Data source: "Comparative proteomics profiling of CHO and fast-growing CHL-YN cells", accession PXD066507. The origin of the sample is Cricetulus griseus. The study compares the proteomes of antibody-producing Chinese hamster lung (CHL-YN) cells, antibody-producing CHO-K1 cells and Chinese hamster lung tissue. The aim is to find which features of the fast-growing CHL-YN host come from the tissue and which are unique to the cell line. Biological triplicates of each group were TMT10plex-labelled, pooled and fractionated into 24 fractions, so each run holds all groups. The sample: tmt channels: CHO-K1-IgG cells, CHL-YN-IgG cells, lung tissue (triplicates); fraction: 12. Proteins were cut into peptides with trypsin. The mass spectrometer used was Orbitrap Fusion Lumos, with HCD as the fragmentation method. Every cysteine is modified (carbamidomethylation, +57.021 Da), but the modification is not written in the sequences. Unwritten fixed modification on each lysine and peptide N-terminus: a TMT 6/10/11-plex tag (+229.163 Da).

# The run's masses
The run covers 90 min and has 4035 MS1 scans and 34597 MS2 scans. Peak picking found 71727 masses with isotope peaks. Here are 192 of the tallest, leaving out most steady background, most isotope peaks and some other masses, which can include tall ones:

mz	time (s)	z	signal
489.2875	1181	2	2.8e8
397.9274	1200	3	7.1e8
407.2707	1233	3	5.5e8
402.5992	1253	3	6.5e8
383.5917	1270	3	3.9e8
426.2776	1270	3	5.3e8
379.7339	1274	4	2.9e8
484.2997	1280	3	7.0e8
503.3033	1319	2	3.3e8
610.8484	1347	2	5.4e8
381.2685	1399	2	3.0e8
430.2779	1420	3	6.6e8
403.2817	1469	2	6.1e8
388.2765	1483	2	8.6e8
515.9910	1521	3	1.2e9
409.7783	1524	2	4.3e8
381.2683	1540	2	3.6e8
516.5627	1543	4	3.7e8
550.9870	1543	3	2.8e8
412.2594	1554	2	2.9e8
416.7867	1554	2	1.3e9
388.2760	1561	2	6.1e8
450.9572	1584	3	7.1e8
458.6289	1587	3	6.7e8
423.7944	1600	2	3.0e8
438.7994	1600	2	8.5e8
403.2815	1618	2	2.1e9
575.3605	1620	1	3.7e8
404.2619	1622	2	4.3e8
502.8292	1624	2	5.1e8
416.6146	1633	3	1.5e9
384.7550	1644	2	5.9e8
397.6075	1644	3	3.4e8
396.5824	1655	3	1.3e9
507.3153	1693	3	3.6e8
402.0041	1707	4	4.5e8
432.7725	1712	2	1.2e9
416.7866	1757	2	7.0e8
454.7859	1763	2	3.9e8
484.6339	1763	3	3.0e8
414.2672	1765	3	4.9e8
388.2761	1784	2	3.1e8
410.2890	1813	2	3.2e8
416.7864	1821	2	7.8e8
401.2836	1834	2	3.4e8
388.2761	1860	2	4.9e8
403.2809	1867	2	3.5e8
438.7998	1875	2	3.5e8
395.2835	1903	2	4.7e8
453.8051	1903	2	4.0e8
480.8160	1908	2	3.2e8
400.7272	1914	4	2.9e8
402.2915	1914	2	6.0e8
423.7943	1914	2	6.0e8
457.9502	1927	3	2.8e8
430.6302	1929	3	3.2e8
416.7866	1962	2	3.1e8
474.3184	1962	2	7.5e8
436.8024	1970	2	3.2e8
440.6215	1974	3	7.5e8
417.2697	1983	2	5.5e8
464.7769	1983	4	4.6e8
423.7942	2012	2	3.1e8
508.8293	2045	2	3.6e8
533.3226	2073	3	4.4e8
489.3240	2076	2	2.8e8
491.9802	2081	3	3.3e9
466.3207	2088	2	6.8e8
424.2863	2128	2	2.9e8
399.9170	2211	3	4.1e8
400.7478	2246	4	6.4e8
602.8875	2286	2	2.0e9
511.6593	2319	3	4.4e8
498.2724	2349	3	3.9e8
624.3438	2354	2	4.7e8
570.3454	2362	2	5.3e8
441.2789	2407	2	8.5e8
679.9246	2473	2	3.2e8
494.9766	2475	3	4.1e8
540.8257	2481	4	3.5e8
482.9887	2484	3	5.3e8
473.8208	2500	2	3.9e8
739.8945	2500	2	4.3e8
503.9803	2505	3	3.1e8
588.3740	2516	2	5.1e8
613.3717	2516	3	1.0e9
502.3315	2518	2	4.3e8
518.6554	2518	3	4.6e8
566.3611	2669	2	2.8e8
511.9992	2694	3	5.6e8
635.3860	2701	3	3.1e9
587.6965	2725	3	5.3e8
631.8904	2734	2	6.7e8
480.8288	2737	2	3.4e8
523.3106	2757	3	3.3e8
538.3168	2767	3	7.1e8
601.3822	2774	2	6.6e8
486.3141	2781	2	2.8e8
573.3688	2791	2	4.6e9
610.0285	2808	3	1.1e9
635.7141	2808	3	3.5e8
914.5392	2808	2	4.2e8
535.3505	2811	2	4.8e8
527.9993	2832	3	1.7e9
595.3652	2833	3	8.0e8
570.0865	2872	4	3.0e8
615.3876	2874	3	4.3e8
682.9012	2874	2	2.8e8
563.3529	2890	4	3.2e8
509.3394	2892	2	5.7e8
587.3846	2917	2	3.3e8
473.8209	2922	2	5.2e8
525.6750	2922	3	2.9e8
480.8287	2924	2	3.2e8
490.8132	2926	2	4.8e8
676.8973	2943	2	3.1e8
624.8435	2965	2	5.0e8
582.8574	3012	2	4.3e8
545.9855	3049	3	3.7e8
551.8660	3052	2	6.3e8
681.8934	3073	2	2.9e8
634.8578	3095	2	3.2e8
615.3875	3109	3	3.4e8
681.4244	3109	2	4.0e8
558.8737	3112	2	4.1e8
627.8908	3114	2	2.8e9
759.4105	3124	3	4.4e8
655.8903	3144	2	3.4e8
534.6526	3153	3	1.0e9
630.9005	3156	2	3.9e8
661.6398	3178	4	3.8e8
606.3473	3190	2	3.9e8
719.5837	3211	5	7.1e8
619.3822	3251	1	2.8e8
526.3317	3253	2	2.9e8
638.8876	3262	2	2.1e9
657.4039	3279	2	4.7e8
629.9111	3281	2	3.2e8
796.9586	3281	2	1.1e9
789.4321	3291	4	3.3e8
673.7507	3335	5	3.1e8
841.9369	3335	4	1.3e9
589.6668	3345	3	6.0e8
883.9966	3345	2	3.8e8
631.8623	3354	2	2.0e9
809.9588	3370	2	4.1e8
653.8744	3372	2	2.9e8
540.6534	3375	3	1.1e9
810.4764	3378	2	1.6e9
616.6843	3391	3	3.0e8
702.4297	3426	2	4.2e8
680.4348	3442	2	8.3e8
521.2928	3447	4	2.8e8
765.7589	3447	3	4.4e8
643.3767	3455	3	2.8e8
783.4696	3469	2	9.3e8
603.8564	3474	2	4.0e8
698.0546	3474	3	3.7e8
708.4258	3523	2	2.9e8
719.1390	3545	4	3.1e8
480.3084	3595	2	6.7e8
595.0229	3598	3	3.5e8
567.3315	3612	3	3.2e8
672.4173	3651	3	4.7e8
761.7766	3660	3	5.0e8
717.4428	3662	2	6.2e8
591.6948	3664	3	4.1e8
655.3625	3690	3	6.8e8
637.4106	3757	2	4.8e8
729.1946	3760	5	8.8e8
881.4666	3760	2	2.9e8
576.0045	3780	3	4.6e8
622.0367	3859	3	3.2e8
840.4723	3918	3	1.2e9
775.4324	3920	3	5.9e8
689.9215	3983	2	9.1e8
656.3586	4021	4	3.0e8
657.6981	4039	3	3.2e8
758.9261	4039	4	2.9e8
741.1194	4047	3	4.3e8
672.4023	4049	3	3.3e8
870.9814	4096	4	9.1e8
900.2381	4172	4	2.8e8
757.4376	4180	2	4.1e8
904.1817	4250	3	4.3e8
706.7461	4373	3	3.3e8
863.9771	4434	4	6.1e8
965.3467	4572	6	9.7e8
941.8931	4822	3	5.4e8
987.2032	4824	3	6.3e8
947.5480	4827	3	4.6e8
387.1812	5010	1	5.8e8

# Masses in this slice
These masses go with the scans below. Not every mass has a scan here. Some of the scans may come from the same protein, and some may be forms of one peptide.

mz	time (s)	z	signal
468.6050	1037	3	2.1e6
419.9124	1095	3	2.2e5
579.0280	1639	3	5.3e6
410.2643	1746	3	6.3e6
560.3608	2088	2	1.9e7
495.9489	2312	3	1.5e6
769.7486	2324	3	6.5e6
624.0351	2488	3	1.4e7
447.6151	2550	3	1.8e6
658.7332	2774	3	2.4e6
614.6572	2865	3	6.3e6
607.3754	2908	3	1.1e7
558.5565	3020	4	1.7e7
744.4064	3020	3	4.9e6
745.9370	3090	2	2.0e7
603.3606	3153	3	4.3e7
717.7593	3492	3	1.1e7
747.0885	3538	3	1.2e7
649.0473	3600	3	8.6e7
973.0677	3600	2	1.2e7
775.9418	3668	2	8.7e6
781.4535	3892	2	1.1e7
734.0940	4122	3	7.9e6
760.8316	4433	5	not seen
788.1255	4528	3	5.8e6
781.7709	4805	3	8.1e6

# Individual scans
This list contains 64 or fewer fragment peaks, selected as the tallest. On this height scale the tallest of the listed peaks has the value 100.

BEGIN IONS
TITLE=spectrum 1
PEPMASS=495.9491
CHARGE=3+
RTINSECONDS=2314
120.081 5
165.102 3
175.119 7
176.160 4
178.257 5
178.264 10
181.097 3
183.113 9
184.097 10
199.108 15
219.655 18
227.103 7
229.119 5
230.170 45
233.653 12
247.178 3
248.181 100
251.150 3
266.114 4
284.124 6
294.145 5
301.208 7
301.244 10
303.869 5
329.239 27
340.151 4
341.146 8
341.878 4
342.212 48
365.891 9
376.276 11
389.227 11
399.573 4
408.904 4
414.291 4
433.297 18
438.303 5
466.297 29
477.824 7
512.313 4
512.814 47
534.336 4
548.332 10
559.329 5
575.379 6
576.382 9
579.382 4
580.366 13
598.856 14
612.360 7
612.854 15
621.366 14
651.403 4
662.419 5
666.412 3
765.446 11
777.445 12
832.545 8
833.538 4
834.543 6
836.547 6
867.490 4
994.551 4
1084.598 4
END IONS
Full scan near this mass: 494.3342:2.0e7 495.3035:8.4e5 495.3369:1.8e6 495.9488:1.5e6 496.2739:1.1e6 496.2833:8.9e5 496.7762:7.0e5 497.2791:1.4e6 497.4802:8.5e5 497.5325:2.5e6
Annotated peaks: none made
Proposed peptides: no peptide assigned

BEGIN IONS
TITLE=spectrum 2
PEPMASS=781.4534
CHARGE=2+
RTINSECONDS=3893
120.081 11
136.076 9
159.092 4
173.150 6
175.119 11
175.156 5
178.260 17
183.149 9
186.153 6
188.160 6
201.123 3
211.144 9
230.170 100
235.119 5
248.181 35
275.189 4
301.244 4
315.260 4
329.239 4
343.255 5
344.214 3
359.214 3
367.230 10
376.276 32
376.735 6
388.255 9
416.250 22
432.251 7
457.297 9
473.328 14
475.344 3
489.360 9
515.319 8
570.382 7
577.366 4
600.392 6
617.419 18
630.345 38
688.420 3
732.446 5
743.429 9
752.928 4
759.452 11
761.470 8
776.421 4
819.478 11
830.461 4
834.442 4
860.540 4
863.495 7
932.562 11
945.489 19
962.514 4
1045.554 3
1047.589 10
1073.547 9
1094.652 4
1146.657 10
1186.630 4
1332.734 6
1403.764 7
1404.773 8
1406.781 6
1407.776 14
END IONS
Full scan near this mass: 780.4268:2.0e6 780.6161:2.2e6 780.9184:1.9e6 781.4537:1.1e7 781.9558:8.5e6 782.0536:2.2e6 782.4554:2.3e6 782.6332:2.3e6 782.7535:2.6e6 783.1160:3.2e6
Annotated peaks: y1 (376.28), y2 (489.36), y3 (617.42), y4 (732.45), y5 (819.48), y6 (932.56), y7 (1047.59), y8 (1146.66), b1 (416.25), b2 (515.32), b3 (630.35), b4 (743.43), b5 (830.46), b6 (945.49), b7 (1073.55), b8 (1186.63), y3-NH3 (600.39), a1 (388.26), a7 (1045.55), Imm-W (159.09), intact tag (230.17)
Proposed peptides:
1. WVDISDQLK, near certain

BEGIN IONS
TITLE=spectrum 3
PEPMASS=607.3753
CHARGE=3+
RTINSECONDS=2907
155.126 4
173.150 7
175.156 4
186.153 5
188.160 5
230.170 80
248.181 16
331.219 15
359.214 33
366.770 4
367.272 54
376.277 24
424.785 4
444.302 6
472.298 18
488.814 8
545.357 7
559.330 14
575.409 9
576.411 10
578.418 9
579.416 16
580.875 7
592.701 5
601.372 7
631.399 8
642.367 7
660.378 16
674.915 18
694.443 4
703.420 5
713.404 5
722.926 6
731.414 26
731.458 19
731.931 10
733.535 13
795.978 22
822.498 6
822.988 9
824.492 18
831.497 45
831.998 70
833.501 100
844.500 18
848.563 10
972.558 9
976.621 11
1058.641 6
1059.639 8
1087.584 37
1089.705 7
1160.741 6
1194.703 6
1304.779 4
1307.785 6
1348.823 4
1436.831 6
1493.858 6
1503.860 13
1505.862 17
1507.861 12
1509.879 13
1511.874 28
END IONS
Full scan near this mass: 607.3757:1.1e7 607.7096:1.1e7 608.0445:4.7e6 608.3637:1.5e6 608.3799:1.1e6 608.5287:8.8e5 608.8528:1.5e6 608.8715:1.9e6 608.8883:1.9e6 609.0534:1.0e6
Annotated peaks: y1 (376.28), y2 (733.54), y2^2 (367.27), y3 (848.56), y3^2 (424.79), y4 (976.62), y4^2 (488.81), y5 (1089.71), y5^2 (545.36), y6 (1160.74), y6^2 (580.88), y7^2 (631.40), y8 (1348.82), y8^2 (674.92), y9^2 (731.46), b1 (359.21), b2 (472.30), b3 (559.33), b4 (660.38), b5 (731.41), b6 (844.50), b7 (972.56), b8 (1087.58), b9^2 (722.93), b4-H2O (642.37), b5-H2O (713.40), a1 (331.22), a2 (444.30), a5 (703.42), precursor-H2O^3 (601.37), intact tag (230.17)
Proposed peptides:
1. ELSTALQDKK, near certain

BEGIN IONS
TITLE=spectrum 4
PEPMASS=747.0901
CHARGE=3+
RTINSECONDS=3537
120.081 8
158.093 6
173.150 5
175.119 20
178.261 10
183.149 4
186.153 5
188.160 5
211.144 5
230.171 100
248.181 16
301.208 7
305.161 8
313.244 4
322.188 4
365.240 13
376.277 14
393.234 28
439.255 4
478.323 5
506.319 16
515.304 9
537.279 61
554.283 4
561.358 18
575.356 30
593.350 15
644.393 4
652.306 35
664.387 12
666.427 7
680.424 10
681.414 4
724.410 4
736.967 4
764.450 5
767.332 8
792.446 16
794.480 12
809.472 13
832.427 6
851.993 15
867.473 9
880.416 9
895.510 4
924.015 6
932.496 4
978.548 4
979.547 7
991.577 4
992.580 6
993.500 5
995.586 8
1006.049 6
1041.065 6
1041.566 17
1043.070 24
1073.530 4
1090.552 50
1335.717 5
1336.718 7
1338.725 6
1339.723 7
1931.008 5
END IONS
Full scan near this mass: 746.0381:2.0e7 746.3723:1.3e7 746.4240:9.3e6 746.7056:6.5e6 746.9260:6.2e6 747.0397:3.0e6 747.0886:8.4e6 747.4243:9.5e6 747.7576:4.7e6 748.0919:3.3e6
Annotated peaks: y1 (175.12), y2 (322.19), y4 (537.28), y5 (652.31), y6 (767.33), y7 (880.42), y8 (993.50), y9 (1090.55), y10^2 (724.41), y13^2 (867.47), y14^2 (924.02), b1 (393.23), b2 (506.32), b3 (593.35), b4 (664.39), b5 (792.45), b6^2 (575.36), b8^2 (680.42), b9^2 (736.97), b10^2 (794.48), b11^2 (851.99), b12^2 (895.51), y1-NH3 (158.09), y2-NH3 (305.16), y9-NH3 (1073.53), a1 (365.24), a2 (478.32), a5 (764.45), internal-PL-CO (183.15), internal-PL (211.14), internal-PLLD (439.26), internal-PLLDD (554.28), internal-SAQK (644.39), Imm-F (120.08), intact tag (230.17)
Proposed peptides:
1. YLSAQKPLLDDSQFR, near certain

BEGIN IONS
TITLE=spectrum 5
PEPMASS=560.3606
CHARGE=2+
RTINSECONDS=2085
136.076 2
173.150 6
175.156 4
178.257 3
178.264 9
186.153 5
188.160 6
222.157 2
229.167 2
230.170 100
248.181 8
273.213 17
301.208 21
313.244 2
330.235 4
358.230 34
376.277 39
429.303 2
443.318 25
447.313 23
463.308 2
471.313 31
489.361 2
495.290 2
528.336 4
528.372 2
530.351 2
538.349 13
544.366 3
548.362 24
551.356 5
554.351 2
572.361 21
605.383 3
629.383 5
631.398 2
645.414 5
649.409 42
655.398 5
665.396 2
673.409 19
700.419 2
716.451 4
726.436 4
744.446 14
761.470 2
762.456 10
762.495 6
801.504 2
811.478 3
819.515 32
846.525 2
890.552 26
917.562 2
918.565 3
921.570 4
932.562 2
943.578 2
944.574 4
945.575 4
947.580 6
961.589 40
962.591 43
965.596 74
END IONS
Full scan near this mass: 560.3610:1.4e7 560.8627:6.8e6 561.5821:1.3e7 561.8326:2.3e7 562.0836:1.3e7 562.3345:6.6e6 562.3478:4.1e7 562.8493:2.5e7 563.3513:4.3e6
Annotated peaks: y1 (376.28), y2 (447.31), y3 (548.36), y4 (649.41), y5 (762.50), y6 (819.52), b1 (301.21), b2 (358.23), b3 (471.31), b4 (572.36), b5 (673.41), b6 (744.45), y2-H2O (429.30), y3-H2O (530.35), y4-H2O (631.40), y6-H2O (801.50), b4-H2O (554.35), b5-H2O (655.40), b6-H2O (726.44), a1 (273.21), a2 (330.24), a3 (443.32), a4 (544.37), a5 (645.41), a6 (716.45), precursor-H2O^2 (551.36), intact tag (230.17)
Proposed peptides:
1. AGITTAK, near certain

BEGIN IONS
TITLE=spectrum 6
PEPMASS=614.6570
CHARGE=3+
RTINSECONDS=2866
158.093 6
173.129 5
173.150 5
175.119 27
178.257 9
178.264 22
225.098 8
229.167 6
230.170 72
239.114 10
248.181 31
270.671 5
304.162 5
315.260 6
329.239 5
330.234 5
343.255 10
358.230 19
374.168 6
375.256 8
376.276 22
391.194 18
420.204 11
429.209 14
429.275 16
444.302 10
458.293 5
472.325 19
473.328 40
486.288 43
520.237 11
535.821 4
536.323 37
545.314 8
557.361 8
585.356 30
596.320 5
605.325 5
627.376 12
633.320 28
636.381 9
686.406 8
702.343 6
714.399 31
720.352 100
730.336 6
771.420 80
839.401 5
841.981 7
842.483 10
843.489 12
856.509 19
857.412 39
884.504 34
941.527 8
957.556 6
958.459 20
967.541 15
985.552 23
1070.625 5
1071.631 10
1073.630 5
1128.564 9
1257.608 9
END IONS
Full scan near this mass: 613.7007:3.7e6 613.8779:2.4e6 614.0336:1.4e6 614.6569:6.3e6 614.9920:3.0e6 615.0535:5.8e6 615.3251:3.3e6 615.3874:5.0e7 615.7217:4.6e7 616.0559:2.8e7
Annotated peaks: y1 (175.12), y2 (304.16), y3 (391.19), y4 (520.24), y5 (633.32), y6 (720.35), y7 (857.41), y7^2 (429.21), y8 (958.46), y10 (1128.56), y11 (1257.61), b1 (358.23), b2 (486.29), b3 (585.36), b4 (714.40), b5 (771.42), b6 (884.50), b7 (985.55), b9^2 (605.33), y1-NH3 (158.09), y3-NH3 (374.17), y6-H2O (702.34), y7-H2O (839.40), y7-H2O^2 (420.20), b7-H2O (967.54), b9-H2O^2 (596.32), a1 (330.23), a2 (458.29), a3 (557.36), a4 (686.41), a6 (856.51), a7 (957.56), internal-HS (225.10), internal-TH (239.11), intact tag (230.17)
Proposed peptides:
1. QQVEGLTHSLESER, near certain

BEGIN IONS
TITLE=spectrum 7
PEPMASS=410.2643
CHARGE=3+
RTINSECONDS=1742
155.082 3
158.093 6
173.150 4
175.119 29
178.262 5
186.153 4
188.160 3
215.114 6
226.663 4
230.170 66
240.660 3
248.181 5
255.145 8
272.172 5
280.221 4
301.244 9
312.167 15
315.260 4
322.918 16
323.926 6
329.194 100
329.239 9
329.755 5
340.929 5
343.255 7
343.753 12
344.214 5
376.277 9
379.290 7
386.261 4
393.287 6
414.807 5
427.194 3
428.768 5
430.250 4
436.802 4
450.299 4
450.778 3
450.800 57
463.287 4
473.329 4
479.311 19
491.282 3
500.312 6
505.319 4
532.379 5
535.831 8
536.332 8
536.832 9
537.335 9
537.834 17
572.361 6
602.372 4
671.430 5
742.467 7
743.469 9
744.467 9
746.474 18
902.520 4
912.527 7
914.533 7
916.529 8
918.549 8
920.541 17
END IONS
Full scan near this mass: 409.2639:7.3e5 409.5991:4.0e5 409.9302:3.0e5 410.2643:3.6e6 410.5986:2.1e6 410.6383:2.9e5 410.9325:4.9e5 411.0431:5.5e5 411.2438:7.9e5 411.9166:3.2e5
Annotated peaks: y1 (175.12), y2 (272.17), y3 (329.19), y6^2 (450.78), b1 (329.24), b2^2 (343.75), b3^2 (393.29), b4^2 (450.80), b5^2 (479.31), y1-NH3 (158.09), y2-NH3 (255.15), y3-NH3 (312.17), y4-NH3 (427.19), a1 (301.24), internal-GP (155.08), internal-KVD (572.36), intact tag (230.17)
Proposed peptides:
1. VKVDGPR, near certain

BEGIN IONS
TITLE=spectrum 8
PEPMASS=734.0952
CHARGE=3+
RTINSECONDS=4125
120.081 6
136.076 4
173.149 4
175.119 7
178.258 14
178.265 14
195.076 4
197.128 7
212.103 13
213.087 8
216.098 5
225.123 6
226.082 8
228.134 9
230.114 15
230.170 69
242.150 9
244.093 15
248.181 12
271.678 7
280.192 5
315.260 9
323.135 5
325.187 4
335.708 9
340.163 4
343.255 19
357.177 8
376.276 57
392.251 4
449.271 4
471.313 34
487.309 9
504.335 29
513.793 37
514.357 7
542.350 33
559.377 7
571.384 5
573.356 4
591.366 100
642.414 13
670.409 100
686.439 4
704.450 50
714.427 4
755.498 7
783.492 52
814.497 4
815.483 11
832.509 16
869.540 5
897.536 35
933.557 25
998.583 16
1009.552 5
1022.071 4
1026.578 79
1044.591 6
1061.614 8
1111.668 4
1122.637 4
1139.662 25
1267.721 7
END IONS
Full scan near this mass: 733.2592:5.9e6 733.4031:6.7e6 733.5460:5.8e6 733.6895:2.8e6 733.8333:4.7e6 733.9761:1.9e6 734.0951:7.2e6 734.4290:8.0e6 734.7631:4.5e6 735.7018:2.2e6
Annotated peaks: y1 (376.28), y2 (504.34), y3 (591.37), y4 (704.45), y5 (832.51), y6 (933.56), y7 (1061.61), b1 (343.26), b2 (471.31), b3 (542.35), b4 (670.41), b5 (783.49), b6 (897.54), b7 (1026.58), b8 (1139.66), b9 (1267.72), y2-NH3 (487.31), y3-H2O (573.36), y4-H2O (686.44), y5-H2O (814.50), y5-NH3 (815.48), y7-NH3 (1044.59), b7-NH3 (1009.55), b8-NH3 (1122.64), a1 (315.26), a3 (514.36), a4 (642.41), a5 (755.50), a6 (869.54), a7 (998.58), a8 (1111.67), internal-QT-H2O (212.10), internal-SQ (216.10), internal-NE-H2O (226.08), internal-LN (228.13), internal-QT (230.11), internal-QL (242.15), internal-NE (244.09), internal-LNE (357.18), intact tag (230.17)
Proposed peptides:
1. LQAQLNELQTQLSQK, near certain

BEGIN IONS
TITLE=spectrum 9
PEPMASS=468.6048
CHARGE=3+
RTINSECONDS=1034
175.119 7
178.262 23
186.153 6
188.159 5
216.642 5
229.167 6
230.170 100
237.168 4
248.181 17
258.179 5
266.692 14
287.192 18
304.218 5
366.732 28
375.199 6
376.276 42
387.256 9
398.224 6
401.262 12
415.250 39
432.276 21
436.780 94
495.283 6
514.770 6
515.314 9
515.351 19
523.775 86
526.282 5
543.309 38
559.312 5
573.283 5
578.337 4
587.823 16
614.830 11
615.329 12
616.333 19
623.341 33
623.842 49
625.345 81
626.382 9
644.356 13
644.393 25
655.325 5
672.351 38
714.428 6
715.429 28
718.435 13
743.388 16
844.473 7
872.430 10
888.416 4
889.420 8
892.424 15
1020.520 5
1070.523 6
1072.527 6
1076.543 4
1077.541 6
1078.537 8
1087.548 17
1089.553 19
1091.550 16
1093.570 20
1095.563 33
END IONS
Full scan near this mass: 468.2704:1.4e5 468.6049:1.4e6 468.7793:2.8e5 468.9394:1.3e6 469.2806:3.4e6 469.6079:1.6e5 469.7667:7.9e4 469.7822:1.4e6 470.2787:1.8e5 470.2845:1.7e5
Annotated peaks: y1 (376.28), y2^2 (266.69), y4^2 (366.73), y6^2 (495.28), y7^2 (559.31), b1 (287.19), b2 (415.25), b3 (543.31), b4 (672.35), b5 (743.39), b6 (872.43), b7^2 (514.77), y2-NH3 (515.35), y2-NH3^2 (258.18), y3-NH3 (644.39), y4-NH3 (715.43), y5-NH3 (844.47), b2-NH3 (398.22), b3-NH3 (526.28), b4-NH3 (655.33), a2 (387.26), a3 (515.31), a4 (644.36), intact tag (230.17)
Proposed peptides:
1. GQQEAERK, near certain

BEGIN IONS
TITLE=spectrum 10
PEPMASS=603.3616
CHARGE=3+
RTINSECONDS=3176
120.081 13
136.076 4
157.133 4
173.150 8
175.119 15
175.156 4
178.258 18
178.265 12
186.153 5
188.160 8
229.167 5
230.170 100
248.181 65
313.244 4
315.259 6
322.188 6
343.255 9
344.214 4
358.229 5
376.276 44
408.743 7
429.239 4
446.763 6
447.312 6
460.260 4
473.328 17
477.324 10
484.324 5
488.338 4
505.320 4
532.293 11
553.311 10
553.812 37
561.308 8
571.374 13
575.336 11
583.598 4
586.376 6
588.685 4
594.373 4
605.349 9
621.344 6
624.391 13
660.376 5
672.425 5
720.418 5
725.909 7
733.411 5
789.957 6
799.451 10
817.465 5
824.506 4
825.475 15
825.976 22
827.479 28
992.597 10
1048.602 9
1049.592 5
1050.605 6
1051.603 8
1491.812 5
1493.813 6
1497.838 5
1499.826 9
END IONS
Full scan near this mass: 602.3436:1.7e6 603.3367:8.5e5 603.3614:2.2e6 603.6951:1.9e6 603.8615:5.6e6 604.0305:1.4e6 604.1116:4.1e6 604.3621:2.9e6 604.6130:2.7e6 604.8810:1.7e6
Annotated peaks: y1 (376.28), y2 (477.32), y3 (624.39), y5 (824.51), y7 (992.60), b2 (460.26), b3 (561.31), b4 (660.38), b5^2 (408.74), b5-NH3 (799.45), Imm-F (120.08), intact tag (230.17)
Proposed peptides:
1. TETVRPASIFTK, near certain

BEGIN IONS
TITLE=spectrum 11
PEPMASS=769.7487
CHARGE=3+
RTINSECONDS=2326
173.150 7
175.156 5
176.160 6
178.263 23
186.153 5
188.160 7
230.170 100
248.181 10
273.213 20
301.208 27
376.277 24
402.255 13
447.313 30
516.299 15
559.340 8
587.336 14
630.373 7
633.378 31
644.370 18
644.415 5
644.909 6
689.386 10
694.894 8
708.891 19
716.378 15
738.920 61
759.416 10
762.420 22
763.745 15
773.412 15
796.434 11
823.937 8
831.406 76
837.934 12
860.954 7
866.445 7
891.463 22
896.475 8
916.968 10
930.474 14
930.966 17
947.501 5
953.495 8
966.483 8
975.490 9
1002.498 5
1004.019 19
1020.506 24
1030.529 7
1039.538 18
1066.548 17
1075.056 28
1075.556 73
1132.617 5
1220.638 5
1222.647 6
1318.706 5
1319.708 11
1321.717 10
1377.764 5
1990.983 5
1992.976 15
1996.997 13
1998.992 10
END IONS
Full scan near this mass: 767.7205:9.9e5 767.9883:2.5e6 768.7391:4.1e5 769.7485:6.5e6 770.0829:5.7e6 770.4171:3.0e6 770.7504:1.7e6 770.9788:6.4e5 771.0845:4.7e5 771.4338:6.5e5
Annotated peaks: y1 (376.28), y2 (447.31), y4 (633.38), y5 (762.42), y6 (891.46), y7 (1020.51), y8 (1377.76), y8^2 (689.39), y9^2 (738.92), y10^2 (796.43), y11^2 (860.95), y12^2 (896.48), y13^2 (953.50), y14^2 (1004.02), b1 (301.21), b2 (402.26), b3 (516.30), b4 (587.34), b5 (716.38), b6 (831.41), b7 (930.47), b8^2 (644.37), b9^2 (708.89), b10^2 (773.41), b11^2 (837.93), b12^2 (866.45), b13^2 (930.97), b14^2 (966.48), y7-H2O (1002.50), a1 (273.21), a4 (559.34), precursor-H2O^3 (763.75), intact tag (230.17)
Proposed peptides:
1. ATNAEDVKEEEGEAK, near certain

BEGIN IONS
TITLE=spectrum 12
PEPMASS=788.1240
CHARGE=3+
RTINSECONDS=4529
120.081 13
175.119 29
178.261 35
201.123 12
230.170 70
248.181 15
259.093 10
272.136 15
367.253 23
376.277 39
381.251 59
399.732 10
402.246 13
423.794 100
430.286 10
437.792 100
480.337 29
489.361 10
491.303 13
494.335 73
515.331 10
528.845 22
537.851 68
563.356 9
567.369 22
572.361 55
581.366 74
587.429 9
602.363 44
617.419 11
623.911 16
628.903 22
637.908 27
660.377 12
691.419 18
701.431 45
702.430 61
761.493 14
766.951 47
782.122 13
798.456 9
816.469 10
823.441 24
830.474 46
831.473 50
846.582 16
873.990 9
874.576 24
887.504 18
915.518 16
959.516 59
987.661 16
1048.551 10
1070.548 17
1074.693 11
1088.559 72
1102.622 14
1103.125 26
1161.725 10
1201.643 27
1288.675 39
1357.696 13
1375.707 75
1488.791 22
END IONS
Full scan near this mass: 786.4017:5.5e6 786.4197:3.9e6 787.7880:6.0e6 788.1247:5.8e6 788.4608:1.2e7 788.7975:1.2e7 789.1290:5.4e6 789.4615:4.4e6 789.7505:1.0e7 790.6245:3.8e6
Annotated peaks: y1 (175.12), y3 (402.25), y4 (515.33), y5 (602.36), y6 (701.43), y7 (830.47), y8 (959.52), y9 (1088.56), y10 (1201.64), y11 (1288.68), y12 (1375.71), y13 (1488.79), b1 (587.43), b3 (761.49), b3^2 (381.25), b4 (874.58), b4^2 (437.79), b5 (987.66), b5^2 (494.34), b6 (1074.69), b6^2 (537.85), b7 (1161.73), b7^2 (581.37), b8^2 (637.91), b9^2 (702.43), b10^2 (766.95), b11^2 (831.47), y2-NH3 (272.14), y9-H2O (1070.55), y12-H2O (1357.70), b6-H2O^2 (528.85), b7-H2O^2 (572.36), b8-H2O^2 (628.90), b13-H2O^2 (915.52), a4 (846.58), precursor-H2O^3 (782.12), internal-SL (201.12), internal-EE (259.09), intact tag (230.17)
Proposed peptides:
1. KSSLISSLEEEVSILNR, near certain

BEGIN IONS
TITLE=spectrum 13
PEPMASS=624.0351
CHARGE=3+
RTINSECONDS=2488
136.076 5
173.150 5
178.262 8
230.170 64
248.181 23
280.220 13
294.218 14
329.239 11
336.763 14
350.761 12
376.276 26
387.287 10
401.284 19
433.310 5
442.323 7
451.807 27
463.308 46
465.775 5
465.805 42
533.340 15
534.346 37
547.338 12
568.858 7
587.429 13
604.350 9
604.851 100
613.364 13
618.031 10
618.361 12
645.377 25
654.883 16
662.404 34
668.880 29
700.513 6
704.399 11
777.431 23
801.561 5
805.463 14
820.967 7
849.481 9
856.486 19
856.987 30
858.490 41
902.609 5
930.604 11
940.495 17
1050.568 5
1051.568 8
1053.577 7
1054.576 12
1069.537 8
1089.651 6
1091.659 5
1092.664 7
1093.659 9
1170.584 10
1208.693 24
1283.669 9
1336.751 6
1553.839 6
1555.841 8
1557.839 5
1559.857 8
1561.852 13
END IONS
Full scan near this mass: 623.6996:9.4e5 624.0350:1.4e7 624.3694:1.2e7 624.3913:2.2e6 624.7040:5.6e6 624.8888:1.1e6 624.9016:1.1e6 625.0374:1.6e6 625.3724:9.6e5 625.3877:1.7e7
Annotated peaks: y1 (376.28), y2 (463.31), y3 (534.35), y4 (662.40), y5 (777.43), y6 (940.50), y7 (1069.54), y8 (1170.58), y9 (1283.67), b1 (587.43), b1^2 (294.22), b2 (700.51), b2^2 (350.76), b3 (801.56), b3^2 (401.28), b4 (930.60), b4^2 (465.81), b5 (1093.66), b5^2 (547.34), b6 (1208.69), b6^2 (604.85), b7 (1336.75), b7^2 (668.88), b8^2 (704.40), y4-NH3 (645.38), a4 (902.61), precursor-H2O^3 (618.03), precursor-NH3^3 (618.36), Imm-Y (136.08), intact tag (230.17)
Proposed peptides:
1. KLTEYDQASK, near certain

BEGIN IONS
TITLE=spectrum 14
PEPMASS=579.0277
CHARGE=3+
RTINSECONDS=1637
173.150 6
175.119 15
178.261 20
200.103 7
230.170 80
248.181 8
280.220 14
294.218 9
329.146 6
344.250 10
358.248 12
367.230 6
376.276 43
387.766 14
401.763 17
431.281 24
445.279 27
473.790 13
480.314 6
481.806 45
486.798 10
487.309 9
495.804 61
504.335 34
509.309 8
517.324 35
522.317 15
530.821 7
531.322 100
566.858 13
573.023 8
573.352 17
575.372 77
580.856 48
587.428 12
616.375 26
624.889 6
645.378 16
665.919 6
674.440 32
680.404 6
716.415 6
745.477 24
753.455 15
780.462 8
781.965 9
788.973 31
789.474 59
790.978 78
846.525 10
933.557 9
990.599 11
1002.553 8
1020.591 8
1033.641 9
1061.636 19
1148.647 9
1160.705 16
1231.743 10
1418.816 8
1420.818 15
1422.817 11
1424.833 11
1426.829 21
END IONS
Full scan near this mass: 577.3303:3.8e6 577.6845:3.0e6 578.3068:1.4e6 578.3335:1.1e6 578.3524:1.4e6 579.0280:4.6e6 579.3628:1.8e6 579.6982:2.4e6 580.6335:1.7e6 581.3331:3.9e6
Annotated peaks: y1 (376.28), y2 (504.34), y3 (575.37), y4 (674.44), y5 (745.48), y6 (846.53), y7 (933.56), y8 (1020.59), y9 (1148.65), b1 (587.43), b1^2 (294.22), b2^2 (358.25), b3^2 (401.76), b4^2 (445.28), b5 (990.60), b5^2 (495.80), b6 (1061.64), b6^2 (531.32), b7 (1160.71), b7^2 (580.86), b8 (1231.74), b8^2 (616.38), b9^2 (680.40), y2-NH3 (487.31), b5-H2O^2 (486.80), b6-H2O^2 (522.32), a6 (1033.64), precursor-H2O^3 (573.02), precursor-NH3^3 (573.35), internal-AQ (200.10), intact tag (230.17)
Proposed peptides:
1. KQSSTAVAQK, near certain

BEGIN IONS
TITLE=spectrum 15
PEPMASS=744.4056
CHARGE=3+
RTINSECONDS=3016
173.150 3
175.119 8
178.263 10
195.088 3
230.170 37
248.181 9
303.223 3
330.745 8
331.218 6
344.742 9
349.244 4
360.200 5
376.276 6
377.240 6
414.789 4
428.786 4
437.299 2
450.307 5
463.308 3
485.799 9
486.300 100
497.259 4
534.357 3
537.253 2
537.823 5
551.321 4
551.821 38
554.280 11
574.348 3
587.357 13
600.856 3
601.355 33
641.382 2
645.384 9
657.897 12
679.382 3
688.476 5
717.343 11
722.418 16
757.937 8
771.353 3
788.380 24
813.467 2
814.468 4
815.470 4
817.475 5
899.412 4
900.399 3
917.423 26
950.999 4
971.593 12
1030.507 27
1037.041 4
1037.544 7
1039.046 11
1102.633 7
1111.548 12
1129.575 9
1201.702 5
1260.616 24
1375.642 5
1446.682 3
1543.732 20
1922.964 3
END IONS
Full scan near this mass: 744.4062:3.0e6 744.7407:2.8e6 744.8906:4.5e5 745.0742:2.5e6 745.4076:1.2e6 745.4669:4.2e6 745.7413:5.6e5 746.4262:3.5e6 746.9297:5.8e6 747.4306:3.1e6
Annotated peaks: y1 (175.12), y3 (360.20), y4 (497.26), y5 (554.28), y6 (717.34), y7 (788.38), y8 (917.42), y9 (1030.51), y10 (1129.58), y11 (1260.62), y12 (1375.64), y13 (1446.68), y14 (1543.73), y15^2 (951.00), b1 (331.22), b2 (688.48), b2^2 (344.74), b4^2 (428.79), b5 (971.59), b5^2 (486.30), b6 (1102.63), b6^2 (551.82), b7 (1201.70), b7^2 (601.36), b8^2 (657.90), b9^2 (722.42), b10^2 (757.94), y5-NH3 (537.25), y7-NH3 (771.35), y8-H2O (899.41), y8-NH3 (900.40), a1 (303.22), internal-GH (195.09), internal-KPAD (641.38), intact tag (230.17)
Proposed peptides:
1. TKPADMVIEAYGHGQR, near certain

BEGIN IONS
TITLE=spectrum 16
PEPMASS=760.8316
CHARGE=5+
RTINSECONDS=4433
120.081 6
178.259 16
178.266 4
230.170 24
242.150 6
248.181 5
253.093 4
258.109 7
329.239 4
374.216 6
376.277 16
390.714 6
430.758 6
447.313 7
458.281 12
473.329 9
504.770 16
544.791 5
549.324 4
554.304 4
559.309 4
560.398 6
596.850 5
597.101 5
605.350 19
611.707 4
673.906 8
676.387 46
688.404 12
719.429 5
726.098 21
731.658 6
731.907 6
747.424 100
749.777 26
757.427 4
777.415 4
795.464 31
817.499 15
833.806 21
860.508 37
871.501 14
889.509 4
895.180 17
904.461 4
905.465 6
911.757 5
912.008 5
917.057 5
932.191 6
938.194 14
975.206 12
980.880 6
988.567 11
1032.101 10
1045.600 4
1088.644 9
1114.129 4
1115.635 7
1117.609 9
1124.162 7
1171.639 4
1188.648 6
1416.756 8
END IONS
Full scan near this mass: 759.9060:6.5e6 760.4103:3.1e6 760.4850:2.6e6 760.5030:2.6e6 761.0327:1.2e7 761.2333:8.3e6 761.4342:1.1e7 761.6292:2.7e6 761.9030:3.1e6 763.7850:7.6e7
Annotated peaks: y1 (376.28), y2 (447.31), y3 (560.40), y5 (817.50), y8^2 (673.91), y10^2 (917.06), y10^3 (611.71), y12^2 (1032.10), y12^3 (688.40), y13^2 (1088.64), y13^3 (726.10), y14^2 (1124.16), y14^3 (749.78), y15^3 (795.46), y16^3 (833.81), y17^3 (871.50), y18^3 (895.18), y19^3 (938.19), y20^3 (980.88), b1 (329.24), b2 (458.28), b3 (605.35), b4 (676.39), b5 (747.42), b6 (860.51), b7 (988.57), b8 (1117.61), b9 (1188.65), b11 (1416.76), b12^2 (777.42), a5 (719.43), precursor-NH3^5 (757.43), internal-LQ (242.15), internal-DH (253.09), internal-QE (258.11), Imm-F (120.08), intact tag (230.17)
Proposed peptides:
1. VEFAALQEALDHALTEKEGKDQELAK, near certain

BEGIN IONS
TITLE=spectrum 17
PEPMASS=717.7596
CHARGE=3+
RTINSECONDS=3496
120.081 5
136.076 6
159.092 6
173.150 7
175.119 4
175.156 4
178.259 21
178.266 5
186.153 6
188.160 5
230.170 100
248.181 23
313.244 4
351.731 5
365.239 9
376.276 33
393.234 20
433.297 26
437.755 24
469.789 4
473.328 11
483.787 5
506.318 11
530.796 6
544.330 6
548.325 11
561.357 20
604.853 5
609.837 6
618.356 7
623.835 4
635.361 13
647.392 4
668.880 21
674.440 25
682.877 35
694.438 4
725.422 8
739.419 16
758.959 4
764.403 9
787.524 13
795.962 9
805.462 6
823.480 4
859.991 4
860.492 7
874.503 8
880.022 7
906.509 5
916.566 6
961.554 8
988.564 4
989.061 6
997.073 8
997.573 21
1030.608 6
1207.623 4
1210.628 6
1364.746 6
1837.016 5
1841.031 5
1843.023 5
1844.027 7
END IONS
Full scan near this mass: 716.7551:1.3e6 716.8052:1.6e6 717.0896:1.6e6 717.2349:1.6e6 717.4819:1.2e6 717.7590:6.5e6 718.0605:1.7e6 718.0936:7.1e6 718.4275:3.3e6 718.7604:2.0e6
Annotated peaks: y1 (376.28), y2 (433.30), y3 (561.36), y4 (674.44), y5 (787.52), y6 (916.57), y7 (1030.61), y8^2 (694.44), y9^2 (758.96), y10^2 (823.48), y11^2 (880.02), b1 (393.23), b2 (506.32), b3 (635.36), b4 (764.40), b6^2 (618.36), b7 (1364.75), b7^2 (682.88), b8^2 (739.42), b9^2 (795.96), b10^2 (859.99), y3-NH3 (544.33), b6-NH3^2 (609.84), a1 (365.24), Imm-Y (136.08), intact tag (230.17), b10^2+i (860.49)
Proposed peptides:
1. YLEEKNEILQGK, near certain

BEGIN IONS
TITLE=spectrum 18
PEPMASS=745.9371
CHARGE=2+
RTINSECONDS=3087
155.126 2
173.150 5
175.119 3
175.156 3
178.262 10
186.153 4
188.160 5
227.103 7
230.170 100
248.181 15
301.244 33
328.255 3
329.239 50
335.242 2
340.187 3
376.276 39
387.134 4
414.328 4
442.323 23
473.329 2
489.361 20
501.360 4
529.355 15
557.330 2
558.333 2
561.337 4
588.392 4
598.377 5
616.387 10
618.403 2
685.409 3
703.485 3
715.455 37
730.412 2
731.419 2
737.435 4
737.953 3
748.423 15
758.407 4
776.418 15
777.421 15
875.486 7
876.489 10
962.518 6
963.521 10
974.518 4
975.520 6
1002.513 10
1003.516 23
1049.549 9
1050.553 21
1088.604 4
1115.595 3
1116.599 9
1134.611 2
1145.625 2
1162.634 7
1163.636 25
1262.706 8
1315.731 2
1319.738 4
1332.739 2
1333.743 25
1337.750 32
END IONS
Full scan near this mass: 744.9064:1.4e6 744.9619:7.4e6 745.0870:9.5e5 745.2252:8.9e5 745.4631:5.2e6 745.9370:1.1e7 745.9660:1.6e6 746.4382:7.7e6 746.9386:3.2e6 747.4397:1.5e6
Annotated peaks: y1 (376.28), y2 (489.36), y3 (618.40), y4 (715.46), y5 (875.49), y6 (962.52), y7 (1049.55), y8 (1162.63), b1 (329.24), b2 (442.32), b3 (529.36), b4 (616.39), b5 (776.42), b7 (1002.51), b8 (1115.60), b4-H2O (598.38), b5-H2O (758.41), a1 (301.24), a2 (414.33), a3 (501.36), a4 (588.39), a5 (748.42), a7 (974.52), internal-PE (227.10), internal-PEI (340.19), internal-CPE (387.13), intact tag (230.17)
Proposed peptides:
1. VLSSCPEIK, near certain

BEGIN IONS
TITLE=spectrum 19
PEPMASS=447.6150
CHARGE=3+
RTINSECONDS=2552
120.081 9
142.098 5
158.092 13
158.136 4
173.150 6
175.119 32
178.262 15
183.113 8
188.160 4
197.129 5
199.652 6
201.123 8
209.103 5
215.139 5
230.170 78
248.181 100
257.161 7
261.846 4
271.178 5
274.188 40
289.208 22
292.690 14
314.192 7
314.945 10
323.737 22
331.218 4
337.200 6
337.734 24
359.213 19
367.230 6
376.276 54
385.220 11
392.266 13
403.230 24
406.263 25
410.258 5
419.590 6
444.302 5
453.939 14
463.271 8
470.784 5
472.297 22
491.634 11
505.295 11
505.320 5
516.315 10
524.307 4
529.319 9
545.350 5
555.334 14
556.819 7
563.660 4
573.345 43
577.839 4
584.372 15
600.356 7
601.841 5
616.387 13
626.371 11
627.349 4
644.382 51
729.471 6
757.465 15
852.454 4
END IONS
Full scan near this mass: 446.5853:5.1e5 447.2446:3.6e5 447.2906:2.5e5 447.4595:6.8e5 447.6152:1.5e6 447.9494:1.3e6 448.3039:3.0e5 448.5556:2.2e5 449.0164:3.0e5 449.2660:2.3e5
Annotated peaks: y1 (376.28), y3 (584.37), y3^2 (292.69), b1 (359.21), b2 (472.30), b3 (573.35), b4 (644.38), b5 (757.47), b3-H2O (555.33), b4-H2O (626.37), a1 (331.22), a2 (444.30), a3 (545.35), a4 (616.39), a5 (729.47), intact tag (230.17)
Proposed peptides:
1. ELTALHAK, likely

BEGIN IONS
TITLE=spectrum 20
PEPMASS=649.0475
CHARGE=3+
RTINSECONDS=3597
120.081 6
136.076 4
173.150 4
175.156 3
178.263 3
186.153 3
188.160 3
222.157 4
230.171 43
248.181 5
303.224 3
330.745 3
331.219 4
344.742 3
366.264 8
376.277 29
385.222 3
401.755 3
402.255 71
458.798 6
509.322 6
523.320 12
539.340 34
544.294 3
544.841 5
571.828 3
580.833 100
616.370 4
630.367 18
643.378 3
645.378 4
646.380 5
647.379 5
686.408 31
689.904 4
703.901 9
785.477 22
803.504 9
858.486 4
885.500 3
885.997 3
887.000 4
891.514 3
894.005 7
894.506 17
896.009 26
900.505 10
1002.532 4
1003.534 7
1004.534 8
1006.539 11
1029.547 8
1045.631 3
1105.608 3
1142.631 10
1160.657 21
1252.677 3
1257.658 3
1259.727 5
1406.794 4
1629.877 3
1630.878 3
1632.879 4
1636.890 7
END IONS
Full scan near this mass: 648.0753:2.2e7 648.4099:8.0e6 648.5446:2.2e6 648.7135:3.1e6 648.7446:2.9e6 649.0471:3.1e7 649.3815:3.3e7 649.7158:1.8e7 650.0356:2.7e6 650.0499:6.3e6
Annotated peaks: y1 (376.28), y2 (539.34), y3 (686.41), y4 (785.48), y5 (900.51), y6 (1029.55), y7 (1142.63), y8 (1257.66), b1 (331.22), b2^2 (344.74), b3 (803.50), b3^2 (402.26), b4^2 (458.80), b5 (1045.63), b5^2 (523.32), b6 (1160.66), b6^2 (580.83), b7 (1259.73), b7^2 (630.37), b8 (1406.79), b8^2 (703.90), a1 (303.22), precursor-NH3^3 (643.38), Imm-F (120.08), Imm-Y (136.08), intact tag (230.17)
Proposed peptides:
1. TKDIEDVFYK, near certain

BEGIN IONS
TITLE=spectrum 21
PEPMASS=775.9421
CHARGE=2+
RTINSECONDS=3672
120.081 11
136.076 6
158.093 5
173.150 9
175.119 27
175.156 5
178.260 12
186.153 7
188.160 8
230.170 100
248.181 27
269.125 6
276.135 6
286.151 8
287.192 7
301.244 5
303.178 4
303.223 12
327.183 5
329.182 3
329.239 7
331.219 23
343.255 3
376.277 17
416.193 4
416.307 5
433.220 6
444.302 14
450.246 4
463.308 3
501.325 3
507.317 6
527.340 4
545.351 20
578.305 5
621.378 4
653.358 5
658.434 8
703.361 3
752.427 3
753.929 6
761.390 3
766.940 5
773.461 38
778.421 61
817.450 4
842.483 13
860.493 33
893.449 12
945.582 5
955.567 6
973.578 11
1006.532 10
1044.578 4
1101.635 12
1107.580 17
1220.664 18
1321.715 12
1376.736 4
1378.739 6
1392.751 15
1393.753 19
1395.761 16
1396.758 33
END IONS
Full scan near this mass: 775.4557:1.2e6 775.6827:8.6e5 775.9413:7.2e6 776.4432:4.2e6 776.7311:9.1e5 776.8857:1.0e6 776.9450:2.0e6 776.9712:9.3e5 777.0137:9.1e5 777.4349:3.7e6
Annotated peaks: y1 (175.12), y2 (303.18), y3 (450.25), y4 (578.31), y6 (778.42), y7 (893.45), y8 (1006.53), y9 (1107.58), y10 (1220.66), b1 (331.22), b2 (444.30), b3 (545.35), b4 (658.43), b5 (773.46), b6 (860.49), b7 (973.58), b8 (1101.64), y1-NH3 (158.09), y2-NH3 (286.15), y3-NH3 (433.22), y6-NH3 (761.39), b3-H2O (527.34), b6-H2O (842.48), b7-H2O (955.57), a1 (303.22), a2 (416.31), a7 (945.58), precursor-H2O^2 (766.94), internal-QF (276.14), internal-SIQ (329.18), Imm-F (120.08), intact tag (230.17)
Proposed peptides:
1. TLTIDSIQFQR, near certain

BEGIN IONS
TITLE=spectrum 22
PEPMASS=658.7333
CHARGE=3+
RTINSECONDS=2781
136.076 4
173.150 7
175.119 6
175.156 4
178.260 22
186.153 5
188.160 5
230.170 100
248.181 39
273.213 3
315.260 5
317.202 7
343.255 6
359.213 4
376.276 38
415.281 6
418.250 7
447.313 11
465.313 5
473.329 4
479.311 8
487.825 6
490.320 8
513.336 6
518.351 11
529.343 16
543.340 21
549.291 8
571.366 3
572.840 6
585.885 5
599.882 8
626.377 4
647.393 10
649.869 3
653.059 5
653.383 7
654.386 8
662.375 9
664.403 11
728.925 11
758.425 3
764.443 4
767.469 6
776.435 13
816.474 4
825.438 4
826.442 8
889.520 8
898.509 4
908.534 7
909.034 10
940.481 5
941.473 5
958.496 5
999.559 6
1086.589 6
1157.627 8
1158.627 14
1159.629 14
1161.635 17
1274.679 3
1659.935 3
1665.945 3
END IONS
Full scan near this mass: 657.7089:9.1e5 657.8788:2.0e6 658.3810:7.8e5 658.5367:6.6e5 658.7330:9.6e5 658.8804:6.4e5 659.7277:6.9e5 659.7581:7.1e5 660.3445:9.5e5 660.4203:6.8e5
Annotated peaks: y1 (376.28), y2 (447.31), y3 (518.35), y4 (647.39), y5 (776.44), y6 (889.52), y9 (1274.68), y10^2 (816.47), b1 (343.26), b3^2 (415.28), b4^2 (479.31), b5^2 (543.34), b6^2 (599.88), b7^2 (664.40), b8^2 (728.93), b9^2 (764.44), y5-H2O (758.43), y7-H2O (999.56), a1 (315.26), precursor-NH3^3 (653.06), intact tag (230.17)
Proposed peptides:
1. LKEQQLEEAAK, near certain

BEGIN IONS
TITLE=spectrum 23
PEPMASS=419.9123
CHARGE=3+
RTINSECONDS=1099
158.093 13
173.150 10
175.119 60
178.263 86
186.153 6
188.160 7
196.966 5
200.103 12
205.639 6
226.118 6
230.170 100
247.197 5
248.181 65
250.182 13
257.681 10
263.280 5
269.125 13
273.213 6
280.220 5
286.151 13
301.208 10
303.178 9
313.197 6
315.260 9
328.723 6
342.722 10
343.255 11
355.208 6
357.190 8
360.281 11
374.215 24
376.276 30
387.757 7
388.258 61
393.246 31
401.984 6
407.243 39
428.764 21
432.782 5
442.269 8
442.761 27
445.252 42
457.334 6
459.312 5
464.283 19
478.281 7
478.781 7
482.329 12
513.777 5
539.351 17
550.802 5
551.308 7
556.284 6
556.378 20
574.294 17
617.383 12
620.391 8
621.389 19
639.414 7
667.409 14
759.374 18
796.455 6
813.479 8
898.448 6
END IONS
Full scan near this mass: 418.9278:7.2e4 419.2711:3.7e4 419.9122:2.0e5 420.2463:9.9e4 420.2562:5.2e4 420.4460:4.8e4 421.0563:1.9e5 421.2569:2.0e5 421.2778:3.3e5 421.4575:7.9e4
Annotated peaks: y1 (175.12), y2 (303.18), y3 (374.22), y4 (445.25), y5 (574.29), y7 (759.37), b1 (343.26), b2^2 (250.18), b3 (556.38), b4^2 (342.72), b5 (813.48), b5^2 (407.24), b6^2 (442.76), b7^2 (478.28), y1-NH3 (158.09), y2-NH3 (286.15), y3-NH3 (357.19), y5-H2O (556.28), y8-NH3 (898.45), b2-NH3 (482.33), b3-NH3 (539.35), b4-NH3 (667.41), b5-NH3 (796.46), a1 (315.26), intact tag (230.17), b7^2+i (478.78)
Proposed peptides:
1. LRGQEAAQR, near certain

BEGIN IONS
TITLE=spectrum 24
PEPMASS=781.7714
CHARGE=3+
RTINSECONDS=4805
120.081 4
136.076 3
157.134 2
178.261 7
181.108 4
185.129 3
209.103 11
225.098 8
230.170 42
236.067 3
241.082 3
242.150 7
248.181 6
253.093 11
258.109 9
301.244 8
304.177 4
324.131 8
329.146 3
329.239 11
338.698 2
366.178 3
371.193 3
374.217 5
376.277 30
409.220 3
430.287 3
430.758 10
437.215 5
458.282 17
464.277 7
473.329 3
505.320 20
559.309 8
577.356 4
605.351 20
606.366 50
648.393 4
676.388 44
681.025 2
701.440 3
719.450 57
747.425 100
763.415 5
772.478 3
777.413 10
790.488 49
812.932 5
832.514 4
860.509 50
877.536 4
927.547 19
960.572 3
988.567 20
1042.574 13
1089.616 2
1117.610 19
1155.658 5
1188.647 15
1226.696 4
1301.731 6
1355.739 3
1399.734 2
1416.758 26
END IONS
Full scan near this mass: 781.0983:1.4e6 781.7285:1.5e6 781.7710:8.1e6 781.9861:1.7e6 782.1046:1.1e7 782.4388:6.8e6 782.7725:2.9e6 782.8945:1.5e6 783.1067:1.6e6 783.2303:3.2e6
Relative to scan 16, the neutral mass is about 1456.83 Da lighter. Recurring here: that scan's b5, b6, b7, b8, b9, b11, b12^2 and y1.
Annotated peaks: y1 (376.28), y2 (505.32), y3 (606.37), y4 (719.45), y5 (790.49), y6 (927.55), y6^2 (464.28), y7 (1042.57), y8 (1155.66), y9 (1226.70), y10 (1355.74), b1 (329.24), b2 (458.28), b3 (605.35), b4 (676.39), b5 (747.43), b6 (860.51), b7 (988.57), b8 (1117.61), b9 (1188.65), b10 (1301.73), b11 (1416.76), b12^2 (777.41), b13^2 (812.93), y4-H2O (701.44), y5-H2O (772.48), b11-NH3 (1399.73), a1 (301.24), a2 (430.29), a3 (577.36), a4 (648.39), a6 (832.51), a7 (960.57), a8 (1089.62), internal-AL-CO (157.13), internal-HA-CO (181.11), internal-AL (185.13), internal-HA (209.10), internal-DH-CO (225.10), internal-LQ (242.15), internal-DH (253.09), internal-QE (258.11), internal-DHA (324.13), internal-QEA (329.15), internal-LDH (366.18), internal-LQE (371.19), internal-ALDH (437.22), Imm-F (120.08), intact tag (230.17)
Proposed peptides:
1. VEFAALQEALDHALTEK, near certain

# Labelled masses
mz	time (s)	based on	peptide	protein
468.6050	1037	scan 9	GQQEAERK	Nuclear mitotic apparatus protein 1 (A0A8C2MUW6)
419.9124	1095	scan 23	LRGQEAAQR	Nuclear mitotic apparatus protein 1 (A0A8C2MUW6)
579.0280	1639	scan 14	KQSSTAVAQK	Nuclear mitotic apparatus protein 1 (A0A8C2MUW6)
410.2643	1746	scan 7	VKVDGPR	Serine/arginine-rich splicing factor 1 (A0A8C2L9D1)
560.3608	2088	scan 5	AGITTAK	Cpt2
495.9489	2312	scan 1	unlabelled	-
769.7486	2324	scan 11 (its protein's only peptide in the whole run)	ATNAEDVKEEEGEAK	Plcb3 (rests on one peptide)
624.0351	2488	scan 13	KLTEYDQASK	Nuclear mitotic apparatus protein 1 (A0A8C2MUW6)
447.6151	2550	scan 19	ELTALHAK (uncertain)	Nuclear mitotic apparatus protein 1 (A0A8C2MUW6), if the peptide is right
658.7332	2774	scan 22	LKEQQLEEAAK	Nuclear mitotic apparatus protein 1 (A0A8C2MUW6)
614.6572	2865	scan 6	QQVEGLTHSLESER	Nuclear mitotic apparatus protein 1 (A0A8C2MUW6)
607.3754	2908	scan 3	ELSTALQDKK	Nuclear mitotic apparatus protein 1 (A0A8C2MUW6)
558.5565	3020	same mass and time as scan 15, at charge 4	TKPADMVIEAYGHGQR	PROSC
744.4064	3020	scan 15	TKPADMVIEAYGHGQR	PROSC
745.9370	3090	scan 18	VLSSCPEIK	PROSC
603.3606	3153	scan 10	TETVRPASIFTK	Cpt2
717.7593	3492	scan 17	YLEEKNEILQGK	Nuclear mitotic apparatus protein 1 (A0A8C2MUW6)
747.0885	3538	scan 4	YLSAQKPLLDDSQFR	Cpt2
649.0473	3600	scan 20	TKDIEDVFYK	Serine/arginine-rich splicing factor 1 (A0A8C2L9D1)
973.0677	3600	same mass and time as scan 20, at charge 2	TKDIEDVFYK	Serine/arginine-rich splicing factor 1 (A0A8C2L9D1)
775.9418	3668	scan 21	TLTIDSIQFQR	Cpt2
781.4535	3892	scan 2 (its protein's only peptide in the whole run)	WVDISDQLK	Nudt9 (rests on one peptide)
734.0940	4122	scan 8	LQAQLNELQTQLSQK	Nuclear mitotic apparatus protein 1 (A0A8C2MUW6)
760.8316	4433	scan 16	VEFAALQEALDHALTEKEGKDQELAK	Nuclear mitotic apparatus protein 1 (A0A8C2MUW6)
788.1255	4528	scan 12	KSSLISSLEEEVSILNR	Nuclear mitotic apparatus protein 1 (A0A8C2MUW6)
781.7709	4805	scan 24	VEFAALQEALDHALTEK	Nuclear mitotic apparatus protein 1 (A0A8C2MUW6)

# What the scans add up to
- Scans 3, 6, 8, 9, 12, 13, 14, 16, 17, 22, 23 and 24: 12 peptides of Nuclear mitotic apparatus protein 1 (A0A8C2MUW6). These scans cover residues 363-384, 557-567, 1033-1067, 1141-1154, 1216-1239, 1557-1566, 1589-1603 and 2023-2032 of its 2110 residues. Scan 19 may belong here too.
- Scans 4, 5, 10 and 21: 4 peptides of Carnitine O-palmitoyltransferase 2, mitochondrial (Cpt2, G3GTN3). These scans cover residues 65-79, 426-432, 441-451 and 500-511 of its 659 residues.
- Scans 7 and 20: 2 peptides of Serine/arginine-rich splicing factor 1 (A0A8C2L9D1). These scans cover residues 29-38 and 192-198 of its 253 residues.
- Scans 15 and 18: 2 peptides of Pyridoxal phosphate homeostasis protein (PROSC, A0A8C2MKE9). These scans cover residues 79-94 and 113-121 of its 306 residues.